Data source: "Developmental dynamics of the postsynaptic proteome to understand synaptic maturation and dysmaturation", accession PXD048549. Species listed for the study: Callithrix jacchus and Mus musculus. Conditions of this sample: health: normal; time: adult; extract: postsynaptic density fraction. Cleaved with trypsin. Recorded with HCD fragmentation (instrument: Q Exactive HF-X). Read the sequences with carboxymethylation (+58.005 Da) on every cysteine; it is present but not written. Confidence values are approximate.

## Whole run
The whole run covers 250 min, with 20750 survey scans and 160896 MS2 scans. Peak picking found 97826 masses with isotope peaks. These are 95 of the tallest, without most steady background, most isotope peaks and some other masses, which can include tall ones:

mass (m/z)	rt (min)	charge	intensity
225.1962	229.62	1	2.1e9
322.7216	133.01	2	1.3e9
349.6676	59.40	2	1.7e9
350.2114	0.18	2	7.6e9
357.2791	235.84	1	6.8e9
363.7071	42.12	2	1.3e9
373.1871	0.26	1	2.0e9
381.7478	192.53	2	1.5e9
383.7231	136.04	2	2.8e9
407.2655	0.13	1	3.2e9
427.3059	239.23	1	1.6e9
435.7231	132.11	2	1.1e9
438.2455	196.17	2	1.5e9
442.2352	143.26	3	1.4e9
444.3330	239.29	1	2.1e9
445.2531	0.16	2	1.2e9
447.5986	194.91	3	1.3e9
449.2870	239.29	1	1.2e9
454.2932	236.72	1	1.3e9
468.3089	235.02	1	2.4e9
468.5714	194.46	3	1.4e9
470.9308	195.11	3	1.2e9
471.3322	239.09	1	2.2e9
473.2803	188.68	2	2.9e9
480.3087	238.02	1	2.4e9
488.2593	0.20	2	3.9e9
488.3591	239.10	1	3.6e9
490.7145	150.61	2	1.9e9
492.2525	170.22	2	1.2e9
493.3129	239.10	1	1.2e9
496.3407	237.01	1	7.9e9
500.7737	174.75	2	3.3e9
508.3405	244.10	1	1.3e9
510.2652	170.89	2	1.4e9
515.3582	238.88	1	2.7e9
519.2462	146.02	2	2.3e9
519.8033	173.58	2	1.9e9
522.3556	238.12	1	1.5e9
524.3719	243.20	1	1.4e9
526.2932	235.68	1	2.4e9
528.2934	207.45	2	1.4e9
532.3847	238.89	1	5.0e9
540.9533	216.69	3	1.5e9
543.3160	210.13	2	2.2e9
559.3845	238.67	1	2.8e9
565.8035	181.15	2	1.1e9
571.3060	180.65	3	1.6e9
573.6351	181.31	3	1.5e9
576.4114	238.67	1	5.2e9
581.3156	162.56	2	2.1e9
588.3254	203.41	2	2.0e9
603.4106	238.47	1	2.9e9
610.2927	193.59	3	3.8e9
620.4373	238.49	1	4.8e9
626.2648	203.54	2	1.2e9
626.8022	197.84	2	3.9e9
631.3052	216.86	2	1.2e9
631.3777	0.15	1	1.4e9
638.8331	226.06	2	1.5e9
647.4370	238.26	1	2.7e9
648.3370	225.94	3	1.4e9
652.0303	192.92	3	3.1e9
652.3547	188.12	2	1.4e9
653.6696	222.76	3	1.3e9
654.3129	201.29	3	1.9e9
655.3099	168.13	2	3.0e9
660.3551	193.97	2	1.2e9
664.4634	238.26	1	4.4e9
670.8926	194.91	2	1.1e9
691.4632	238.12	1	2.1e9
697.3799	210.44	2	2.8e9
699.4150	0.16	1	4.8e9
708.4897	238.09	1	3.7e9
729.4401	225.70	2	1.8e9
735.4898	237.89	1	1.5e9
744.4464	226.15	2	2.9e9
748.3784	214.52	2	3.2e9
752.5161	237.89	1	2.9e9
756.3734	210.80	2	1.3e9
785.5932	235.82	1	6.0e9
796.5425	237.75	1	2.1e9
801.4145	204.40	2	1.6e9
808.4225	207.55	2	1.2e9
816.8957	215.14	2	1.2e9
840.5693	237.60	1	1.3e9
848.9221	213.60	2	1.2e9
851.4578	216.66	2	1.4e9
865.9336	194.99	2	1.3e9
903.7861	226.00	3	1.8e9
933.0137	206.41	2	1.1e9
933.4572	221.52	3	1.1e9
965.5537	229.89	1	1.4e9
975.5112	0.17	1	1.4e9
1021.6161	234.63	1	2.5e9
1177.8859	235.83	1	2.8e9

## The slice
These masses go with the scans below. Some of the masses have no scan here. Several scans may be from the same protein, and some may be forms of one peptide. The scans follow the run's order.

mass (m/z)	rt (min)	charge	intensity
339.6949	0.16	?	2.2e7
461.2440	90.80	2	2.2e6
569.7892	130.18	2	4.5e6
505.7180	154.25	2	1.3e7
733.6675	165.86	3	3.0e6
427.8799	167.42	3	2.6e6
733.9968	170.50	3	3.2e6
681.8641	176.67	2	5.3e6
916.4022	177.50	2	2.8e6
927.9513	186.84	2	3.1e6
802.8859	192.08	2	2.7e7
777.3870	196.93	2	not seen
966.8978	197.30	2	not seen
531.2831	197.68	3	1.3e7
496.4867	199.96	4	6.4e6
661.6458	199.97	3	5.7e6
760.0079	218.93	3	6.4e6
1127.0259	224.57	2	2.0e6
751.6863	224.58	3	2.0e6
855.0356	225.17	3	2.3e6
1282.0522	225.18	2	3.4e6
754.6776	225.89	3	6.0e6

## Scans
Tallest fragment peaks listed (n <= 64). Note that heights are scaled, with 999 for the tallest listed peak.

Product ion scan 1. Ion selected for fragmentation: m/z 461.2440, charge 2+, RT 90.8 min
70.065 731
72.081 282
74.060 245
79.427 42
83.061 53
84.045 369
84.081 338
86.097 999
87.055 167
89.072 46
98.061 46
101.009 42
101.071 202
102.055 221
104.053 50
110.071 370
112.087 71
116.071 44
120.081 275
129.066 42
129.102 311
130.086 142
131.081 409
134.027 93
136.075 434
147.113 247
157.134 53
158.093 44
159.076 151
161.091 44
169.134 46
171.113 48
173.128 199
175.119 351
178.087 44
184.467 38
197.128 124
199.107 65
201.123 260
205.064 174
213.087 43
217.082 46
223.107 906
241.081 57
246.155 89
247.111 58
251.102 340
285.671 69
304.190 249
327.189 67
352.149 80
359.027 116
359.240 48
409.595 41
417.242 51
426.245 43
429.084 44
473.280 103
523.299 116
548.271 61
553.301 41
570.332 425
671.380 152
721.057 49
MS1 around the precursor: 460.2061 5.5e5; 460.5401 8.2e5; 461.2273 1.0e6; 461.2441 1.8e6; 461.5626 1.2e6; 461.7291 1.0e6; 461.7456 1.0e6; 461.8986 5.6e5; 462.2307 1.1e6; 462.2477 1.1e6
Match: SYTPNLAR - 99%
From: Gamma-aminobutyric acid receptor subunit alpha-1 (Gabra1, P62812, Mus musculus)
Matched peaks:
86.097 imm. L/I
223.107 a2+
70.065 imm. P
136.075 imm. Y
570.332 y5+
175.119 y1+
251.102 b2+
74.060 imm. T
87.055 imm. N
671.380 y6+
473.280 y4+
246.155 y2+
352.149 b3+
112.087 imm. R-NH3
285.671 y5++
327.189 y6-H2O++
199.107 int(TP)
171.113 int(TP-CO)
359.240 y3+
158.093 y1-NH3+
553.301 y5-NH3+

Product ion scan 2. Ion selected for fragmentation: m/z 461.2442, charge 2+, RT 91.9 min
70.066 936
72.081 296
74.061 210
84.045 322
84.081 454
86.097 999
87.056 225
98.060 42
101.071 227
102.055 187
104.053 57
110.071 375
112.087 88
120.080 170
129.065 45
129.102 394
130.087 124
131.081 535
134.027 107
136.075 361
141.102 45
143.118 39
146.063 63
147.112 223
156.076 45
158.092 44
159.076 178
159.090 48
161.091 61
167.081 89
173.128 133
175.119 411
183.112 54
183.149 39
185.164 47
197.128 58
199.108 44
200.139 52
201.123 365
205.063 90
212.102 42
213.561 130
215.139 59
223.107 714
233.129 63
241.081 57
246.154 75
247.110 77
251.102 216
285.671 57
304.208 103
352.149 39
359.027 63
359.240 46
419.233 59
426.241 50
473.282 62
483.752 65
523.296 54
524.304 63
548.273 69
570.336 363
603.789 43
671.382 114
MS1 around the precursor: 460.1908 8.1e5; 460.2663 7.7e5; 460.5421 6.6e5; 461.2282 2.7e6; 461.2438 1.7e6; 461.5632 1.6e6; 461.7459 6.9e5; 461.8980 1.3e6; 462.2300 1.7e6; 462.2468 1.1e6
The same precursor as scan 1. The peaks in common include scan 1's b3+, y1+, y2+, y3+, y4+, y5+, y5++ and y6+.
Match: SYTPNLAR - 99%
From: Gamma-aminobutyric acid receptor subunit alpha-1 (Gabra1, P62812, Mus musculus)
Matched peaks:
86.097 imm. L/I
70.066 imm. P
223.107 a2+
175.119 y1+
570.336 y5+
136.075 imm. Y
87.056 imm. N
251.102 b2+
74.061 imm. T
671.382 y6+
112.087 imm. R-NH3
246.154 y2+
473.282 y4+
285.671 y5++
359.240 y3+
158.092 y1-NH3+
199.108 int(TP)
212.102 int(PN)
352.149 b3+

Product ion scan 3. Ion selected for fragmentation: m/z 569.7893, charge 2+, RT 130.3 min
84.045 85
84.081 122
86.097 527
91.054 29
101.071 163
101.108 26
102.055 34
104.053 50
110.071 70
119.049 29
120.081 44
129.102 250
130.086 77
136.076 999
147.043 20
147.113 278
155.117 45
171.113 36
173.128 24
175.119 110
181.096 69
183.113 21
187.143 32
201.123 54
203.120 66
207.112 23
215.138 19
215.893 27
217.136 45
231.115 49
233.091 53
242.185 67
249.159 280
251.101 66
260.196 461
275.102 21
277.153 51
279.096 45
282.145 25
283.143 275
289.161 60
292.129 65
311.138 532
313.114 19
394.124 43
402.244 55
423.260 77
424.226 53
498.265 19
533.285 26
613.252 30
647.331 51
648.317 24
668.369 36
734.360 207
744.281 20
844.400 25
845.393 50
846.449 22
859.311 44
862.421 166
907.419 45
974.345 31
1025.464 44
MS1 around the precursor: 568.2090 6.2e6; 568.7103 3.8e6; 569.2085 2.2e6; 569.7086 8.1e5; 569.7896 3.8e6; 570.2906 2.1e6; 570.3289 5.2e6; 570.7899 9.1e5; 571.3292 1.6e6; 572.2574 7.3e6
Match: IYQSNMLNR - 99%
From: Glutamate receptor (GRIN2B, F7ILH5)
Matched peaks:
136.076 imm. Y
86.097 imm. L/I
249.159 a2+
734.360 y6+
862.421 y7+
101.071 imm. Q
175.119 y1+
84.045 imm. Q-NH3
292.129 int(YQ)
289.161 y2+
402.244 y3+
647.331 y5+
277.153 b2+
845.393 y7-NH3+
104.053 imm. M
533.285 y4+
844.400 y7-H2O+

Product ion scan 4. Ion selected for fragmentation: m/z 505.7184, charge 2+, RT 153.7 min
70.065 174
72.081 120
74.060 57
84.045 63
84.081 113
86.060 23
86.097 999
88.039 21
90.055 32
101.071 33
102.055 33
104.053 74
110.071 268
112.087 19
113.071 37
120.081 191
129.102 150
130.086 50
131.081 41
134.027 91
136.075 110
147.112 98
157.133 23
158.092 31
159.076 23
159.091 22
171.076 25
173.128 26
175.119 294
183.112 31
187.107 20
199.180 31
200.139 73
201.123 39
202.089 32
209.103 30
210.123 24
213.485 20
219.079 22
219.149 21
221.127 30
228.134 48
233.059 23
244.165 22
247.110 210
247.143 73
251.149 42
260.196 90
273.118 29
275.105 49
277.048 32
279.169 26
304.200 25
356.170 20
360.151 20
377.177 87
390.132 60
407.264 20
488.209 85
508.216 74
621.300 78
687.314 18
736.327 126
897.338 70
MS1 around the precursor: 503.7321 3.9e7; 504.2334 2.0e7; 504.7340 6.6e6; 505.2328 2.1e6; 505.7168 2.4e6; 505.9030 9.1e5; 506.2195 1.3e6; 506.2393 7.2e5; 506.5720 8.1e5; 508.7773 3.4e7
Match: ICDLMSDR - 99%
From: Glutamate receptor (GRIN2B, F7ILH5)
Matched peaks:
86.097 imm. L/I
175.119 y1+
247.110 a2+
736.327 y6+
377.177 y3+
621.300 y5+
104.053 imm. M
508.216 y4+
897.338 y7+
390.132 b3+
275.105 b2+
277.048 int(CD)
158.092 y1-NH3+
273.118 y2-NH3+
219.079 int(MS)
88.039 imm. D
360.151 y3-NH3+
112.087 imm. R-NH3

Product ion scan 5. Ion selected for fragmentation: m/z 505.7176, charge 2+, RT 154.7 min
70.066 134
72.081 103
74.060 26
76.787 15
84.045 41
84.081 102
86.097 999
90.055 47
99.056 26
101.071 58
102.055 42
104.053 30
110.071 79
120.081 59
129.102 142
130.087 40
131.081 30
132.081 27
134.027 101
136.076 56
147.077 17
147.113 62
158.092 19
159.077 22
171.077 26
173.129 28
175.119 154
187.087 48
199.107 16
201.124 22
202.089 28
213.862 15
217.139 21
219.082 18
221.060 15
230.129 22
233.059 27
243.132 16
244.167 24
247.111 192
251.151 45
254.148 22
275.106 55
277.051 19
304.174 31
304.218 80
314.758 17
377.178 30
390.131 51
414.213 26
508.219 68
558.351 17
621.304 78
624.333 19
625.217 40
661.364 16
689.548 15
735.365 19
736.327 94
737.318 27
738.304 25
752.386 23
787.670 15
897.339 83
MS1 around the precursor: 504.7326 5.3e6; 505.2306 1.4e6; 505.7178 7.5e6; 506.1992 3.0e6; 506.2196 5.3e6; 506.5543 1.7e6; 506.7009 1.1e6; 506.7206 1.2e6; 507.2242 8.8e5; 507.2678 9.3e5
Same precursor as scan 4. The peaks in common include that scan's b2+, b3+, y1+, y3+, y4+, y5+, y6+ and y7+.
Match: ICDLMSDR - 99%
From: Glutamate receptor (GRIN2B, F7ILH5)
Matched peaks:
86.097 imm. L/I
247.111 a2+
175.119 y1+
736.327 y6+
897.339 y7+
621.304 y5+
508.219 y4+
275.106 b2+
390.131 b3+
377.178 y3+
104.053 imm. M
158.092 y1-NH3+
277.051 int(CD)
219.082 int(MS)

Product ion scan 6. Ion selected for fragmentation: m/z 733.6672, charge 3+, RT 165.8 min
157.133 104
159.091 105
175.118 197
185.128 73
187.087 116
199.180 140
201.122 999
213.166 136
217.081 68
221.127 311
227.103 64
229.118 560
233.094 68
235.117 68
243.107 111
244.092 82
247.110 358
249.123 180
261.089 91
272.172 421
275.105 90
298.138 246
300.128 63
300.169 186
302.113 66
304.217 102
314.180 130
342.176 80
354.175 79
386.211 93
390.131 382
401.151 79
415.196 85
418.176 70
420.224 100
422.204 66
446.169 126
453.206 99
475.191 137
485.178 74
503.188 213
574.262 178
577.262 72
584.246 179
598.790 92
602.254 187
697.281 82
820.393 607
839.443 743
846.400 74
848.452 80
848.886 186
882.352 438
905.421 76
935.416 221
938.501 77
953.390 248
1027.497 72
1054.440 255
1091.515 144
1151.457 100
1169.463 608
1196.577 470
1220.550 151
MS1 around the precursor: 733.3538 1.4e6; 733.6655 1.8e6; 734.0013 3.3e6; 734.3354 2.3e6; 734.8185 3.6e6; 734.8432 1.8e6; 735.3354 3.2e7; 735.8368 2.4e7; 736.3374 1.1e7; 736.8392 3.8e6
Match: DICIGNQSNPCVPNNKNPR - 99%
From: Glutamate receptor (GRIN2B, F7ILH5)
Matched peaks:
201.122 a2+
839.443 y7+
820.393 y14++
229.118 b2+
1196.577 y10+
272.172 y2+
390.131 b3+
247.110 int(IC-CO)
175.118 y1+
848.886 y15++
446.169 int(CIGN)
243.107 int(NQ)
420.224 y7++
386.211 y3+
598.790 y10++
261.089 int(CV)
275.105 int(IC)
938.501 y8+
905.421 y16++
233.094 int(CV-CO)
300.128 int(GNQ)

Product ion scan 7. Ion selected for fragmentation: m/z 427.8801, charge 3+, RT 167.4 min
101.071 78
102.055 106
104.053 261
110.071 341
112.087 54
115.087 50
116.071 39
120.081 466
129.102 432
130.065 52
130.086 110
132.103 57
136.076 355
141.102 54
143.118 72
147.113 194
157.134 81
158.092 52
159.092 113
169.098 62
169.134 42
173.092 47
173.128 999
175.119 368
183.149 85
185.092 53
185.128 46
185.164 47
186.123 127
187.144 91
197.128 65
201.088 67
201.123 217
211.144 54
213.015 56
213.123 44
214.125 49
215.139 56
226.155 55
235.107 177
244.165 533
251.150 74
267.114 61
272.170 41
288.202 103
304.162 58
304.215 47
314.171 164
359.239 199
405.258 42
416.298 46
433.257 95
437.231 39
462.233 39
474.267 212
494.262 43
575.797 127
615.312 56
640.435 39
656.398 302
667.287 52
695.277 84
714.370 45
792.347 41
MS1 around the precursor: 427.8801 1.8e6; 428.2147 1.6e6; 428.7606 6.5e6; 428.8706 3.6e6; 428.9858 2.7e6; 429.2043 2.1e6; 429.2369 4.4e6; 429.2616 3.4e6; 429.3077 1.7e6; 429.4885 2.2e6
Match: MYRDELDALR - 98%
From: Girdin (Ccdc88a, Q5SNZ0, Mus musculus)
Matched peaks:
175.119 y1+
136.076 imm. Y
104.053 imm. M
474.267 y4+
359.239 y3+
575.797 y9++
102.055 imm. E
288.202 y2+
695.277 b5+
267.114 a2+
112.087 imm. R-NH3
158.092 y1-NH3+
667.287 a5+
494.262 y8++

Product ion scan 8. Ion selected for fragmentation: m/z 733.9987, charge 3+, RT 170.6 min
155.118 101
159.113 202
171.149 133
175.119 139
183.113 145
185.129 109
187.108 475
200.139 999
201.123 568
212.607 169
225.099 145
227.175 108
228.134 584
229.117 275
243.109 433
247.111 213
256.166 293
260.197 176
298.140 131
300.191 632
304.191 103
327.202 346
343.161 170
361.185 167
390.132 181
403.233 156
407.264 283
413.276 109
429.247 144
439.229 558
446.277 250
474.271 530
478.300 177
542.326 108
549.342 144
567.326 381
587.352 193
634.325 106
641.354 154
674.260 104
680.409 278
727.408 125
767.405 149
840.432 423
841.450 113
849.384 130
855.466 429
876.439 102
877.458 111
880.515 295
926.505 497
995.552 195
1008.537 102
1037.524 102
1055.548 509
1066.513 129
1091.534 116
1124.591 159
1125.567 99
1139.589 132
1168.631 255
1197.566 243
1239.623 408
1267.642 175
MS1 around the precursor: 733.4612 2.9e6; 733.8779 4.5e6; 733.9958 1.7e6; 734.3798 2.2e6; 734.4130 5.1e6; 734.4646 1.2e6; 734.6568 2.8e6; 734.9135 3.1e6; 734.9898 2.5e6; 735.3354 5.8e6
Match: DICIGNQSNPCVPN(deam)NKNPR - 35%; DICIGNQSNPCVPNN(deam)KNPR - 30%; DICIGNQSNPCVPNNKN(deam)PR - 15%; none of these - 20%
From: Glutamate receptor (GRIN2B, F7ILH5), if the peptide is right
Matched peaks for the first candidate:
201.123 a2+
840.432 y7+
229.117 b2+
1197.566 y10+
390.132 b3+
175.119 y1+
849.384 y15++

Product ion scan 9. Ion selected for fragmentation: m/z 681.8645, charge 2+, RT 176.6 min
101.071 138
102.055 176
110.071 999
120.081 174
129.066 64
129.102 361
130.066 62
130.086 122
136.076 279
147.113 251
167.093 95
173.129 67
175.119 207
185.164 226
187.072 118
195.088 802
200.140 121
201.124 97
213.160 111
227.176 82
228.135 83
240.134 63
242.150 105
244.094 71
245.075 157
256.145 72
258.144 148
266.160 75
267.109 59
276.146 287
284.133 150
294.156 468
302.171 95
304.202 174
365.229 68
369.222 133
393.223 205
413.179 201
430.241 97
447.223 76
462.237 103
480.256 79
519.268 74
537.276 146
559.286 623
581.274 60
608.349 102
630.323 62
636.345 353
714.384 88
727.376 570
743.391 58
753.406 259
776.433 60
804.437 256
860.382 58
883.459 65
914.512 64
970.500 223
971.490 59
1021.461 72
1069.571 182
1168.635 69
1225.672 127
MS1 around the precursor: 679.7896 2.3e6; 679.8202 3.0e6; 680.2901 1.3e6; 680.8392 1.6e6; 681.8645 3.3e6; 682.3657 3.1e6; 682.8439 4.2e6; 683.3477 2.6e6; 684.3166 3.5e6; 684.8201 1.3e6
Match: HGVVSGVPAPWEK - 99%
From: Glutamate receptor (GRIN2B, F7ILH5)
Matched peaks:
110.071 imm. H
195.088 b2+
559.286 y4+
727.376 y6+
294.156 b3+
129.102 y1-H2O+
636.345 b7+
276.146 b3-H2O+
804.437 b9+
147.113 y1+
970.500 y9+
393.223 b4+
413.179 int(PWE)
1069.571 y10+
102.055 imm. E
258.144 y2-H2O+
537.276 b6+
130.086 y1-NH3+
462.237 y3+
608.349 a7+
167.093 a2+
480.256 b5+
266.160 a3+
519.268 b6-H2O+
1168.635 y11+
365.229 a4+
883.459 y8+
630.323 y5+
581.274 int(PAPWE)

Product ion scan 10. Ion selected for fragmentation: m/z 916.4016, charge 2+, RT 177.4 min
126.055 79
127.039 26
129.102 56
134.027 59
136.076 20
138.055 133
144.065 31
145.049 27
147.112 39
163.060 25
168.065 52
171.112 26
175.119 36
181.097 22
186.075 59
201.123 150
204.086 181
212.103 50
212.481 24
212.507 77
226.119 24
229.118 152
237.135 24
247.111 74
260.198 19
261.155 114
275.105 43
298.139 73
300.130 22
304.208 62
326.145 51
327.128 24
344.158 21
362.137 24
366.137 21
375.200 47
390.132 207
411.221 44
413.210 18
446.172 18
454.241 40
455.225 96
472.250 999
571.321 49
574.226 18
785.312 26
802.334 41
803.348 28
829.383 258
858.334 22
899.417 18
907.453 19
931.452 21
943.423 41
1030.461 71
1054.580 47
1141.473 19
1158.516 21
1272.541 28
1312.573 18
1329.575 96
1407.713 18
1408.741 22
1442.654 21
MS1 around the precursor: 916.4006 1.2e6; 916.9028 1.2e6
Compared with scan 6, this peptide measures about 367.19 Da lighter. Recurring here: scan 6's b2+ and b3+. Moved by the same mass: scan 6's y7+ to 472.250 (y4+ here), y8+ to 571.321 (y5+ here), y10+ to 829.383 (y7+ here).
Match: DICIGNQSNPCVPNNK - 99%
From: Glutamate receptor (GRIN2B, F7ILH5)
Matched peaks:
472.250 y4+
829.383 y7+
390.132 b3+
229.118 b2+
201.123 a2+
261.155 y2+
455.225 y4-NH3+
1329.575 y12+
247.111 int(IC-CO)
1030.461 y9+
129.102 y1-H2O+
326.145 int(PNN)
212.103 int(NP)
571.321 y5+
375.200 y3+
275.105 int(IC)
802.334 b7+
943.423 y8+
454.241 y4-H2O+
147.112 y1+
1272.541 y11+
171.112 int(IG)
785.312 b7-NH3+
362.137 a3+
300.130 int(GNQ)
1158.516 y10+
1442.654 y13+
1141.473 y10-NH3+
1312.573 y12-NH3+
413.210 int(IGNQ)

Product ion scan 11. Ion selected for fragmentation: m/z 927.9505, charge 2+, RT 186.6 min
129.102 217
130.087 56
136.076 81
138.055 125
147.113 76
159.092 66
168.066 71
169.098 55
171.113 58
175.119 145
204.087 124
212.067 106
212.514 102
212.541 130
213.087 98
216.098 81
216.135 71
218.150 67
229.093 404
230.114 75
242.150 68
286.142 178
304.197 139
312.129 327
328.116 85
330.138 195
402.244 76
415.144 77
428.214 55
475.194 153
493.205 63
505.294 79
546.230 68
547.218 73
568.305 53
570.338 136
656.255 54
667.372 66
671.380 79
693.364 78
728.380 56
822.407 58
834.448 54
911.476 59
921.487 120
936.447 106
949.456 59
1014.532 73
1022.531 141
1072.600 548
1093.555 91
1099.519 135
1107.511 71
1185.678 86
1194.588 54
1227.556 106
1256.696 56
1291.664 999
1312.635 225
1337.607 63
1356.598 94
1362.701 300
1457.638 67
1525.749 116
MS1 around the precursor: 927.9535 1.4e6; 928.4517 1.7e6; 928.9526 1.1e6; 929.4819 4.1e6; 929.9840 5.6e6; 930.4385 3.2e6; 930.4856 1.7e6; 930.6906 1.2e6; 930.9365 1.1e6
Compared with scan 2, this peptide measures about 933.41 Da heavier. Recurring here: scan 2's y1+, y5+ and y6+.
Match: NNTYAPTATSYTPNLAR - 99%
From: Gamma-aminobutyric acid receptor subunit alpha-1 (Gabra1, P62812, Mus musculus)
Matched peaks:
1291.664 y12+
229.093 b2+
312.129 b3-H2O+
1362.701 y13+
330.138 b3+
475.194 b4-H2O+
175.119 y1+
1022.531 y9+
570.338 y5+
921.487 y8+
1525.749 y14+
212.067 b2-NH3+
1093.555 y10+
216.098 int(NT)
136.076 imm. Y
671.380 y6+
547.218 b5-NH3+
546.230 b5-H2O+
493.205 b4+
169.098 int(AP)
834.448 y7+
1194.588 y11+

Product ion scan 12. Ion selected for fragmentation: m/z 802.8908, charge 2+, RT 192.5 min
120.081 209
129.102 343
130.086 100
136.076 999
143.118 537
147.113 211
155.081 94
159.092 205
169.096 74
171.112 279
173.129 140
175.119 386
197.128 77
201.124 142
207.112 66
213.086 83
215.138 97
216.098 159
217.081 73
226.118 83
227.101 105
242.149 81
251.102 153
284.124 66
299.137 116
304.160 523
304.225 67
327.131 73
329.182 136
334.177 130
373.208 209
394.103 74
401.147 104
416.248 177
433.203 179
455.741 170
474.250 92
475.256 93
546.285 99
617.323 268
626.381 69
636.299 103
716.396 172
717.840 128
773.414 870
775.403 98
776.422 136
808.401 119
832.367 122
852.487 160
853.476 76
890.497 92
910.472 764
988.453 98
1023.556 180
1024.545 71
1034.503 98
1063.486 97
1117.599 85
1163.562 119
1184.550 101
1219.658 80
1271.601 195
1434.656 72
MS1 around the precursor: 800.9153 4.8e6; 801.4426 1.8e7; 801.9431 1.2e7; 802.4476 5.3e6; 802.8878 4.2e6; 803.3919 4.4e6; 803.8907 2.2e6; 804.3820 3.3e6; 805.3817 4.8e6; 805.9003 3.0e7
Match: GIYSCIHGVAIEER - 99%
From: Glutamate receptor (GRIN2B, F7ILH5)
Matched peaks:
136.076 imm. Y
773.414 y7+
910.472 y8+
143.118 a2+
304.160 y2+
175.119 y1+
171.112 b2+
617.323 y5+
1271.601 y11+
1023.556 y9+
433.203 y3+
716.396 y6+
455.741 y8++
251.102 int(YS)
334.177 b3+
717.840 y12++
832.367 b7+
636.299 y11++
546.285 y4+
988.453 b9+
1434.656 y12+

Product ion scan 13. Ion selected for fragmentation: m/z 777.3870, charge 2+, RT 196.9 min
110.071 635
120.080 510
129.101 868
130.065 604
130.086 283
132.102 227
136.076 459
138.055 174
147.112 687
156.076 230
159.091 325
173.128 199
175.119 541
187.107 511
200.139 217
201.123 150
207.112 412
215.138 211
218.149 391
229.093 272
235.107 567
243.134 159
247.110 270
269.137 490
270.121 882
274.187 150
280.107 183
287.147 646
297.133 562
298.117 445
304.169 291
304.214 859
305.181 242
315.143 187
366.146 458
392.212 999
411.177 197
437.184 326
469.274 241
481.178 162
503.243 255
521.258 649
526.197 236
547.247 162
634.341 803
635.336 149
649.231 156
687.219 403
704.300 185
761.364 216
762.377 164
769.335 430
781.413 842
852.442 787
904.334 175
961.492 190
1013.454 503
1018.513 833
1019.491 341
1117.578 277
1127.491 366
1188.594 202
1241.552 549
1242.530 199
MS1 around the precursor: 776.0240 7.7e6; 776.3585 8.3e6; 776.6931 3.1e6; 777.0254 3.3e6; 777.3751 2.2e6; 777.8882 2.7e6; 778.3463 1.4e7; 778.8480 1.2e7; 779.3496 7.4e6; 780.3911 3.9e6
Match: AYMAVGSLTINEER - 99%
From: Glutamate receptor (GRIN2B, F7ILH5)
Matched peaks:
1018.513 y9+
235.107 b2+
175.119 y1+
136.076 imm. Y
366.146 b3+
207.112 a2+
437.184 b4+
1117.578 y10+
961.492 y8+
547.247 y4+
Probably co-isolated: QWNNCAFLESSAK, charge 2, m/z 778.34; its peaks: y1+ 147.112, y2+ 218.149, y3+ 305.181, b2+ 315.143, y4+ 392.212, y5+ 521.258, y6+ 634.341, y8+ 852.442, y9+ 1013.454

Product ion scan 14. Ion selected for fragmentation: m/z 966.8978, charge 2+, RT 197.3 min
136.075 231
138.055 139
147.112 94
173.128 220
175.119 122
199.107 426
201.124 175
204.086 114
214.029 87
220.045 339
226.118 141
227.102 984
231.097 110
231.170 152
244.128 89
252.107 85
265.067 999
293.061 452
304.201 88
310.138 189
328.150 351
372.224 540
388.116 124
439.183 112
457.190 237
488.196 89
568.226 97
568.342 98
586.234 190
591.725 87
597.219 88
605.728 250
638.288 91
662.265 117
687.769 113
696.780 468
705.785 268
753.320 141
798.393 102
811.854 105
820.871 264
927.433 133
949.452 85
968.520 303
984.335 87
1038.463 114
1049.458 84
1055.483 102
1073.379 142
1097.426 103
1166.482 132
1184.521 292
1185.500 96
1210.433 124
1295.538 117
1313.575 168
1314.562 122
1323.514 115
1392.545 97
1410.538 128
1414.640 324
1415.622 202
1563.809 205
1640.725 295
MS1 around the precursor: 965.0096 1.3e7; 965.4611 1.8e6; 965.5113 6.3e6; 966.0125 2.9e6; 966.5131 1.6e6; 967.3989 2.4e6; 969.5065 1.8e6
Match: MCPETEEQEDDHLSIV - 99%
From: Glutamate receptor (GRIN2B, F7ILH5)
Matched peaks:
265.067 a2+
293.061 b2+
328.150 int(PET)
1414.640 y12+
1640.725 y14+
1184.521 y10+
820.871 y14++
457.190 int(PETE)
586.234 int(PETEE)
310.138 int(PET-H2O)
1313.575 y11+
231.170 y2+
927.433 y8+
388.116 int(CPE)
1038.463 y9-NH3+
811.854 y14-H2O++
798.393 y7+
1055.483 y9+
568.342 y5+
488.196 int(TEEQ)

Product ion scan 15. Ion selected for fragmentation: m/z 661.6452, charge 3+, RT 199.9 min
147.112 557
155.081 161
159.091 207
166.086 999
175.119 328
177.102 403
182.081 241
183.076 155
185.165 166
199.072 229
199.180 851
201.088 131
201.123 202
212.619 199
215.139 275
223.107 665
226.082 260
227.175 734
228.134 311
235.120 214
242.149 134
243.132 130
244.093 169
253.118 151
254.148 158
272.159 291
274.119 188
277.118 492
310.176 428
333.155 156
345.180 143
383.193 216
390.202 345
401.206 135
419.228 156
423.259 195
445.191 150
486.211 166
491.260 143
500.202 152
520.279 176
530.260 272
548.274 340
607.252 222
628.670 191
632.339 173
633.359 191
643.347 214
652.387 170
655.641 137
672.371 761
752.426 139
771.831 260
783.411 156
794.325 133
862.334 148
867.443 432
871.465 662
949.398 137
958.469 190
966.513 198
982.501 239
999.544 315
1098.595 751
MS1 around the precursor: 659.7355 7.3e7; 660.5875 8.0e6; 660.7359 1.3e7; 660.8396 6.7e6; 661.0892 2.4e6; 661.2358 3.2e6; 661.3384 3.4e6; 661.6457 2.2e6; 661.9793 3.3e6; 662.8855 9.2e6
Match: ENSPHWEHVDLTDIYK - 90%
From: Glutamate receptor (GRIN2B, F7ILH5)
Matched peaks:
147.112 y1+
867.443 y7+
310.176 y2+
226.082 b2-H2O+
771.831 b13-H2O++
607.252 b10-H2O++
159.091 imm. W
966.513 y8+
423.259 y3+
274.119 b5-H2O++
520.279 y4-H2O+
244.093 b2+
500.202 b8-H2O++
445.191 int(DLTD)
655.641 parent-H2O+++

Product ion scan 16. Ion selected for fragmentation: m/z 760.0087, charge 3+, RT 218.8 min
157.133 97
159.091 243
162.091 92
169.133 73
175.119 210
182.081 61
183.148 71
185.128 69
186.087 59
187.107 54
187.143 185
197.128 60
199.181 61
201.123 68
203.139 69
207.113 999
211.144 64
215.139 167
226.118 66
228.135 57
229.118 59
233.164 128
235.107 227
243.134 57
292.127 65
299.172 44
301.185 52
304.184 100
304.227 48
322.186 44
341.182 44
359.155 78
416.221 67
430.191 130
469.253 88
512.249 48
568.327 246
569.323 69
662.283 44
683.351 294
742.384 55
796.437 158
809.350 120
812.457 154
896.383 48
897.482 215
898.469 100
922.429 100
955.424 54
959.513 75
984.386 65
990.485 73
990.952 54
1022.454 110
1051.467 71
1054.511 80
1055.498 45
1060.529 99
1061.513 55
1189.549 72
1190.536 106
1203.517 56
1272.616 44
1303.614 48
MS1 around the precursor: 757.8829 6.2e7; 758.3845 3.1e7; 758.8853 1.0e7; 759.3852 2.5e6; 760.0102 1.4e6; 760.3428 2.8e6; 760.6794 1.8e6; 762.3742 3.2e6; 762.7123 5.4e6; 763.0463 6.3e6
Match: SFGPVSDHDM(ox)EYTIDVFFR - 99%
From: Gamma-aminobutyric acid receptor subunit alpha-1 (Gabra1, P62812, Mus musculus)
Matched peaks:
207.113 a2+
683.351 y5+
568.327 y4+
235.107 b2+
897.482 y7+
175.119 y1+
187.143 int(TI-CO)
215.139 int(TI)
796.437 y6+
809.350 b8-H2O+
1022.454 y17++
1060.529 y8+
469.253 y3+
169.133 int(PV-CO)
201.123 int(ID-CO)
292.127 b3+
197.128 int(PV)
229.118 int(ID)
187.107 int(VS)
896.383 b16-H2O++
322.186 y2+
1272.616 y10-CH4SO+
341.182 int(GPVS)

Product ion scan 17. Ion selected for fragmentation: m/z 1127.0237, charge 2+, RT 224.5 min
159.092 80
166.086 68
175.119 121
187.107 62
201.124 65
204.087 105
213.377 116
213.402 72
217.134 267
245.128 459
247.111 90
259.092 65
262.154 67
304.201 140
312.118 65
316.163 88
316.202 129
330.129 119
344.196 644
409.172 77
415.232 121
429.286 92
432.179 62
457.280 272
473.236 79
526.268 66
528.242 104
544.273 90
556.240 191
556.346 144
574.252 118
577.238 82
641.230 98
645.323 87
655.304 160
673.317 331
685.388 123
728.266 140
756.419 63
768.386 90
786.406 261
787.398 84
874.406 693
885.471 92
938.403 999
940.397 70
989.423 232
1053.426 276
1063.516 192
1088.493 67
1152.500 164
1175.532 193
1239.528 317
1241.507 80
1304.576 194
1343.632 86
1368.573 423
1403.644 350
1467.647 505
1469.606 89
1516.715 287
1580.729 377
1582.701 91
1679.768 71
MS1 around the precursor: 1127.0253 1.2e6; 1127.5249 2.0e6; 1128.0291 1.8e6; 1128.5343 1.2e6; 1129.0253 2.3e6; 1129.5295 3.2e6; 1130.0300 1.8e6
Match: EEAPFVIVESVDPLSGTCM(ox)R - 99%
From: Glutamate receptor (GRIN2B, F7ILH5)
Matched peaks:
938.403 y8+
874.406 y8-CH4SO+
344.196 int(PFV)
1467.647 y13+
245.128 int(PF)
1368.573 y12+
1580.729 y14+
1403.644 y13-CH4SO+
673.317 b6+
1239.528 y11+
1053.426 y9+
457.280 int(PFVI)
217.134 int(PF-CO)
786.406 b7+
1304.576 y12-CH4SO+
1175.532 y11-CH4SO+
556.240 b5-H2O+
1152.500 y10+
655.304 b6-H2O+
556.346 int(PFVIV)
728.266 y6+
685.388 int(PFVIVE)
415.232 int(APFV)
175.119 y1+
330.129 b3+
574.252 b5+
641.230 y5+
885.471 b8+
768.386 b7-H2O+
316.163 int(APF)
645.323 a6+
577.238 y5-CH4SO+
409.172 b4-H2O+
259.092 b2+
312.118 b3-H2O+
201.124 int(LS)
187.107 int(SV)

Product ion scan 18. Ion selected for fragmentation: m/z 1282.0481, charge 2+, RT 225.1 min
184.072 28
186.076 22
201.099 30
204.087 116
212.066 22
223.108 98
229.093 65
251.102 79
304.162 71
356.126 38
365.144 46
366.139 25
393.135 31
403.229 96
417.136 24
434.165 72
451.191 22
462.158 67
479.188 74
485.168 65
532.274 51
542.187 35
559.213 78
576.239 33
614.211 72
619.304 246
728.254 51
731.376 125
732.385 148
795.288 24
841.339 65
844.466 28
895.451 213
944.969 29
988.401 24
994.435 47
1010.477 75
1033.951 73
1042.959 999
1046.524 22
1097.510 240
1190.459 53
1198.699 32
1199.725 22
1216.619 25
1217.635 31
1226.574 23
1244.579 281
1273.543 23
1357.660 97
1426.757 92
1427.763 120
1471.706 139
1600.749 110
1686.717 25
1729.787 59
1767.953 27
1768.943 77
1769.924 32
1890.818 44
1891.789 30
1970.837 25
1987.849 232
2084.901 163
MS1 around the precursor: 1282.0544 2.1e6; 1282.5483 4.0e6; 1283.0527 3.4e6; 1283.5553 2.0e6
Match: SYNNPPCEENLFSDYISEVER - 99%
From: Glutamate receptor (GRIN2B, F7ILH5)
Matched peaks:
1042.959 y17++
1244.579 y10+
619.304 y5+
1097.510 y9+
1987.849 y16+
895.451 y7+
2084.901 y17+
732.385 y6+
1471.706 y12+
1600.749 y13+
223.108 a2+
1357.660 y11+
403.229 y3+
251.102 b2+
559.213 b5-NH3+
1010.477 y8+
479.188 b4+
1033.951 y17-H2O++
614.211 int(PPCEE)
304.162 y2+
462.158 b4-NH3+
485.168 int(PPCE)
229.093 int(NN)
1729.787 y14+
728.254 int(PPCEEN)
532.274 y4+
994.435 y16++
365.144 b3+
1890.818 y15+
356.126 int(PPC)
576.239 b5+
201.099 int(NN-CO)
1970.837 y16-NH3+
1273.543 parent-NH3++
1226.574 y10-H2O+
451.191 a4+

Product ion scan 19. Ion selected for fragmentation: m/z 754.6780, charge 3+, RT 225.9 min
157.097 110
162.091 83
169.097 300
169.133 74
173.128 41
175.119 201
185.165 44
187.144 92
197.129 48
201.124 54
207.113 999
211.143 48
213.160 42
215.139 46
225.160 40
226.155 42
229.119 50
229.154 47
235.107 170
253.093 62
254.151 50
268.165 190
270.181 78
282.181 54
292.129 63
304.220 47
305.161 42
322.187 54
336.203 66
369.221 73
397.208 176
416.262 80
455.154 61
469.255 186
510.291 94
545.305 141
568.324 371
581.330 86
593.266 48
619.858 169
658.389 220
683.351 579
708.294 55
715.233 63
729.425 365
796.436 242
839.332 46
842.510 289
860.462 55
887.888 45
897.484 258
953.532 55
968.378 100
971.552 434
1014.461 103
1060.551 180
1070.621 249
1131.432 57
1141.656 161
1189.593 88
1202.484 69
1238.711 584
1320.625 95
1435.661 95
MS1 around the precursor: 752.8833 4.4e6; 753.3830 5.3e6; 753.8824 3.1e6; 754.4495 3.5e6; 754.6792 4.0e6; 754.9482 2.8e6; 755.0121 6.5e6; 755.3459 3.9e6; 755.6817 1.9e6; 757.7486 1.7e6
Relative to scan 16, this peptide measures about 15.99 Da lighter. Shared peaks include scan 16's y1+, y2+, y3+, y4+, y5+, y6+, y7+ and y8+. Moved by the same mass, divided by the ion's charge: that scan's y17++ to 1014.461.
Match: SFGPVSDHDMEYTIDVFFR - 99%
From: Gamma-aminobutyric acid receptor subunit alpha-1 (Gabra1, P62812, Mus musculus)
Matched peaks:
207.113 a2+
683.351 y5+
568.324 y4+
897.484 y7+
796.436 y6+
175.119 y1+
469.255 y3+
1060.551 y8+
235.107 b2+
1014.461 y17++
1320.625 y10+
1435.661 y11+
187.144 int(TI-CO)
1189.593 y9+
169.133 int(PV-CO)
1202.484 b11+
292.129 b3+
253.093 int(DH)
455.154 int(SDHD)
322.187 y2+
201.124 int(ID-CO)
229.119 int(ID)
254.151 int(GPV)
197.129 int(PV)
215.139 int(TI)
887.888 y14++
305.161 y2-NH3+

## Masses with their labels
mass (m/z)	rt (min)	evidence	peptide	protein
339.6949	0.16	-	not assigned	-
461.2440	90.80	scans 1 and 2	SYTPNLAR	Gabra1
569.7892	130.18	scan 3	IYQSNMLNR	GRIN2B
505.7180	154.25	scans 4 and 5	ICDLMSDR	GRIN2B
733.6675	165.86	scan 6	DICIGNQSNPCVPNNKNPR	GRIN2B
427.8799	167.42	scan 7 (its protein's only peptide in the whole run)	MYRDELDALR	Ccdc88a (rests on one peptide)
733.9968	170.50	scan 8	DICIGNQSNPCVPN(deam)NKNPR (only a guess)	GRIN2B, if the peptide is right
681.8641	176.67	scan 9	HGVVSGVPAPWEK	GRIN2B
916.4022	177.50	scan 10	DICIGNQSNPCVPNNK	GRIN2B
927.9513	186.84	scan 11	NNTYAPTATSYTPNLAR	Gabra1
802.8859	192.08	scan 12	GIYSCIHGVAIEER	GRIN2B
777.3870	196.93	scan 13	AYMAVGSLTINEER	GRIN2B
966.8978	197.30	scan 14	MCPETEEQEDDHLSIV	GRIN2B
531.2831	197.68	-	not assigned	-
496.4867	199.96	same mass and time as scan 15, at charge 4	ENSPHWEHVDLTDIYK	GRIN2B
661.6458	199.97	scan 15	ENSPHWEHVDLTDIYK	GRIN2B
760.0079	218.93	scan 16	SFGPVSDHDM(ox)EYTIDVFFR	Gabra1
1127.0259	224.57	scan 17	EEAPFVIVESVDPLSGTCM(ox)R	GRIN2B
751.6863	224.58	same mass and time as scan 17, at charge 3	EEAPFVIVESVDPLSGTCM(ox)R	GRIN2B
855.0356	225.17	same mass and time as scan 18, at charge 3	SYNNPPCEENLFSDYISEVER	GRIN2B
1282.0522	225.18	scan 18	SYNNPPCEENLFSDYISEVER	GRIN2B
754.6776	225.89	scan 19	SFGPVSDHDMEYTIDVFFR	Gabra1

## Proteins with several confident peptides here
- Scans 1, 2, 11, 16 and 19: 3 peptides of Gamma-aminobutyric acid receptor subunit alpha-1 (Gabra1, P62812, Mus musculus). These scans cover residues 75-93 and 364-380 of its 455 residues.
- Scans 3, 4, 5, 6, 9, 10, 12, 13, 14, 15, 17 and 18: 11 peptides of Glutamate receptor (GRIN2B, F7ILH5). These scans cover residues 85-92, 329-337, 394-409, 412-431, 506-519, 867-880, 948-968, 1141-1156, 1187-1199 and 1444-1462 of its 1483 residues. Scan 8 may belong here too.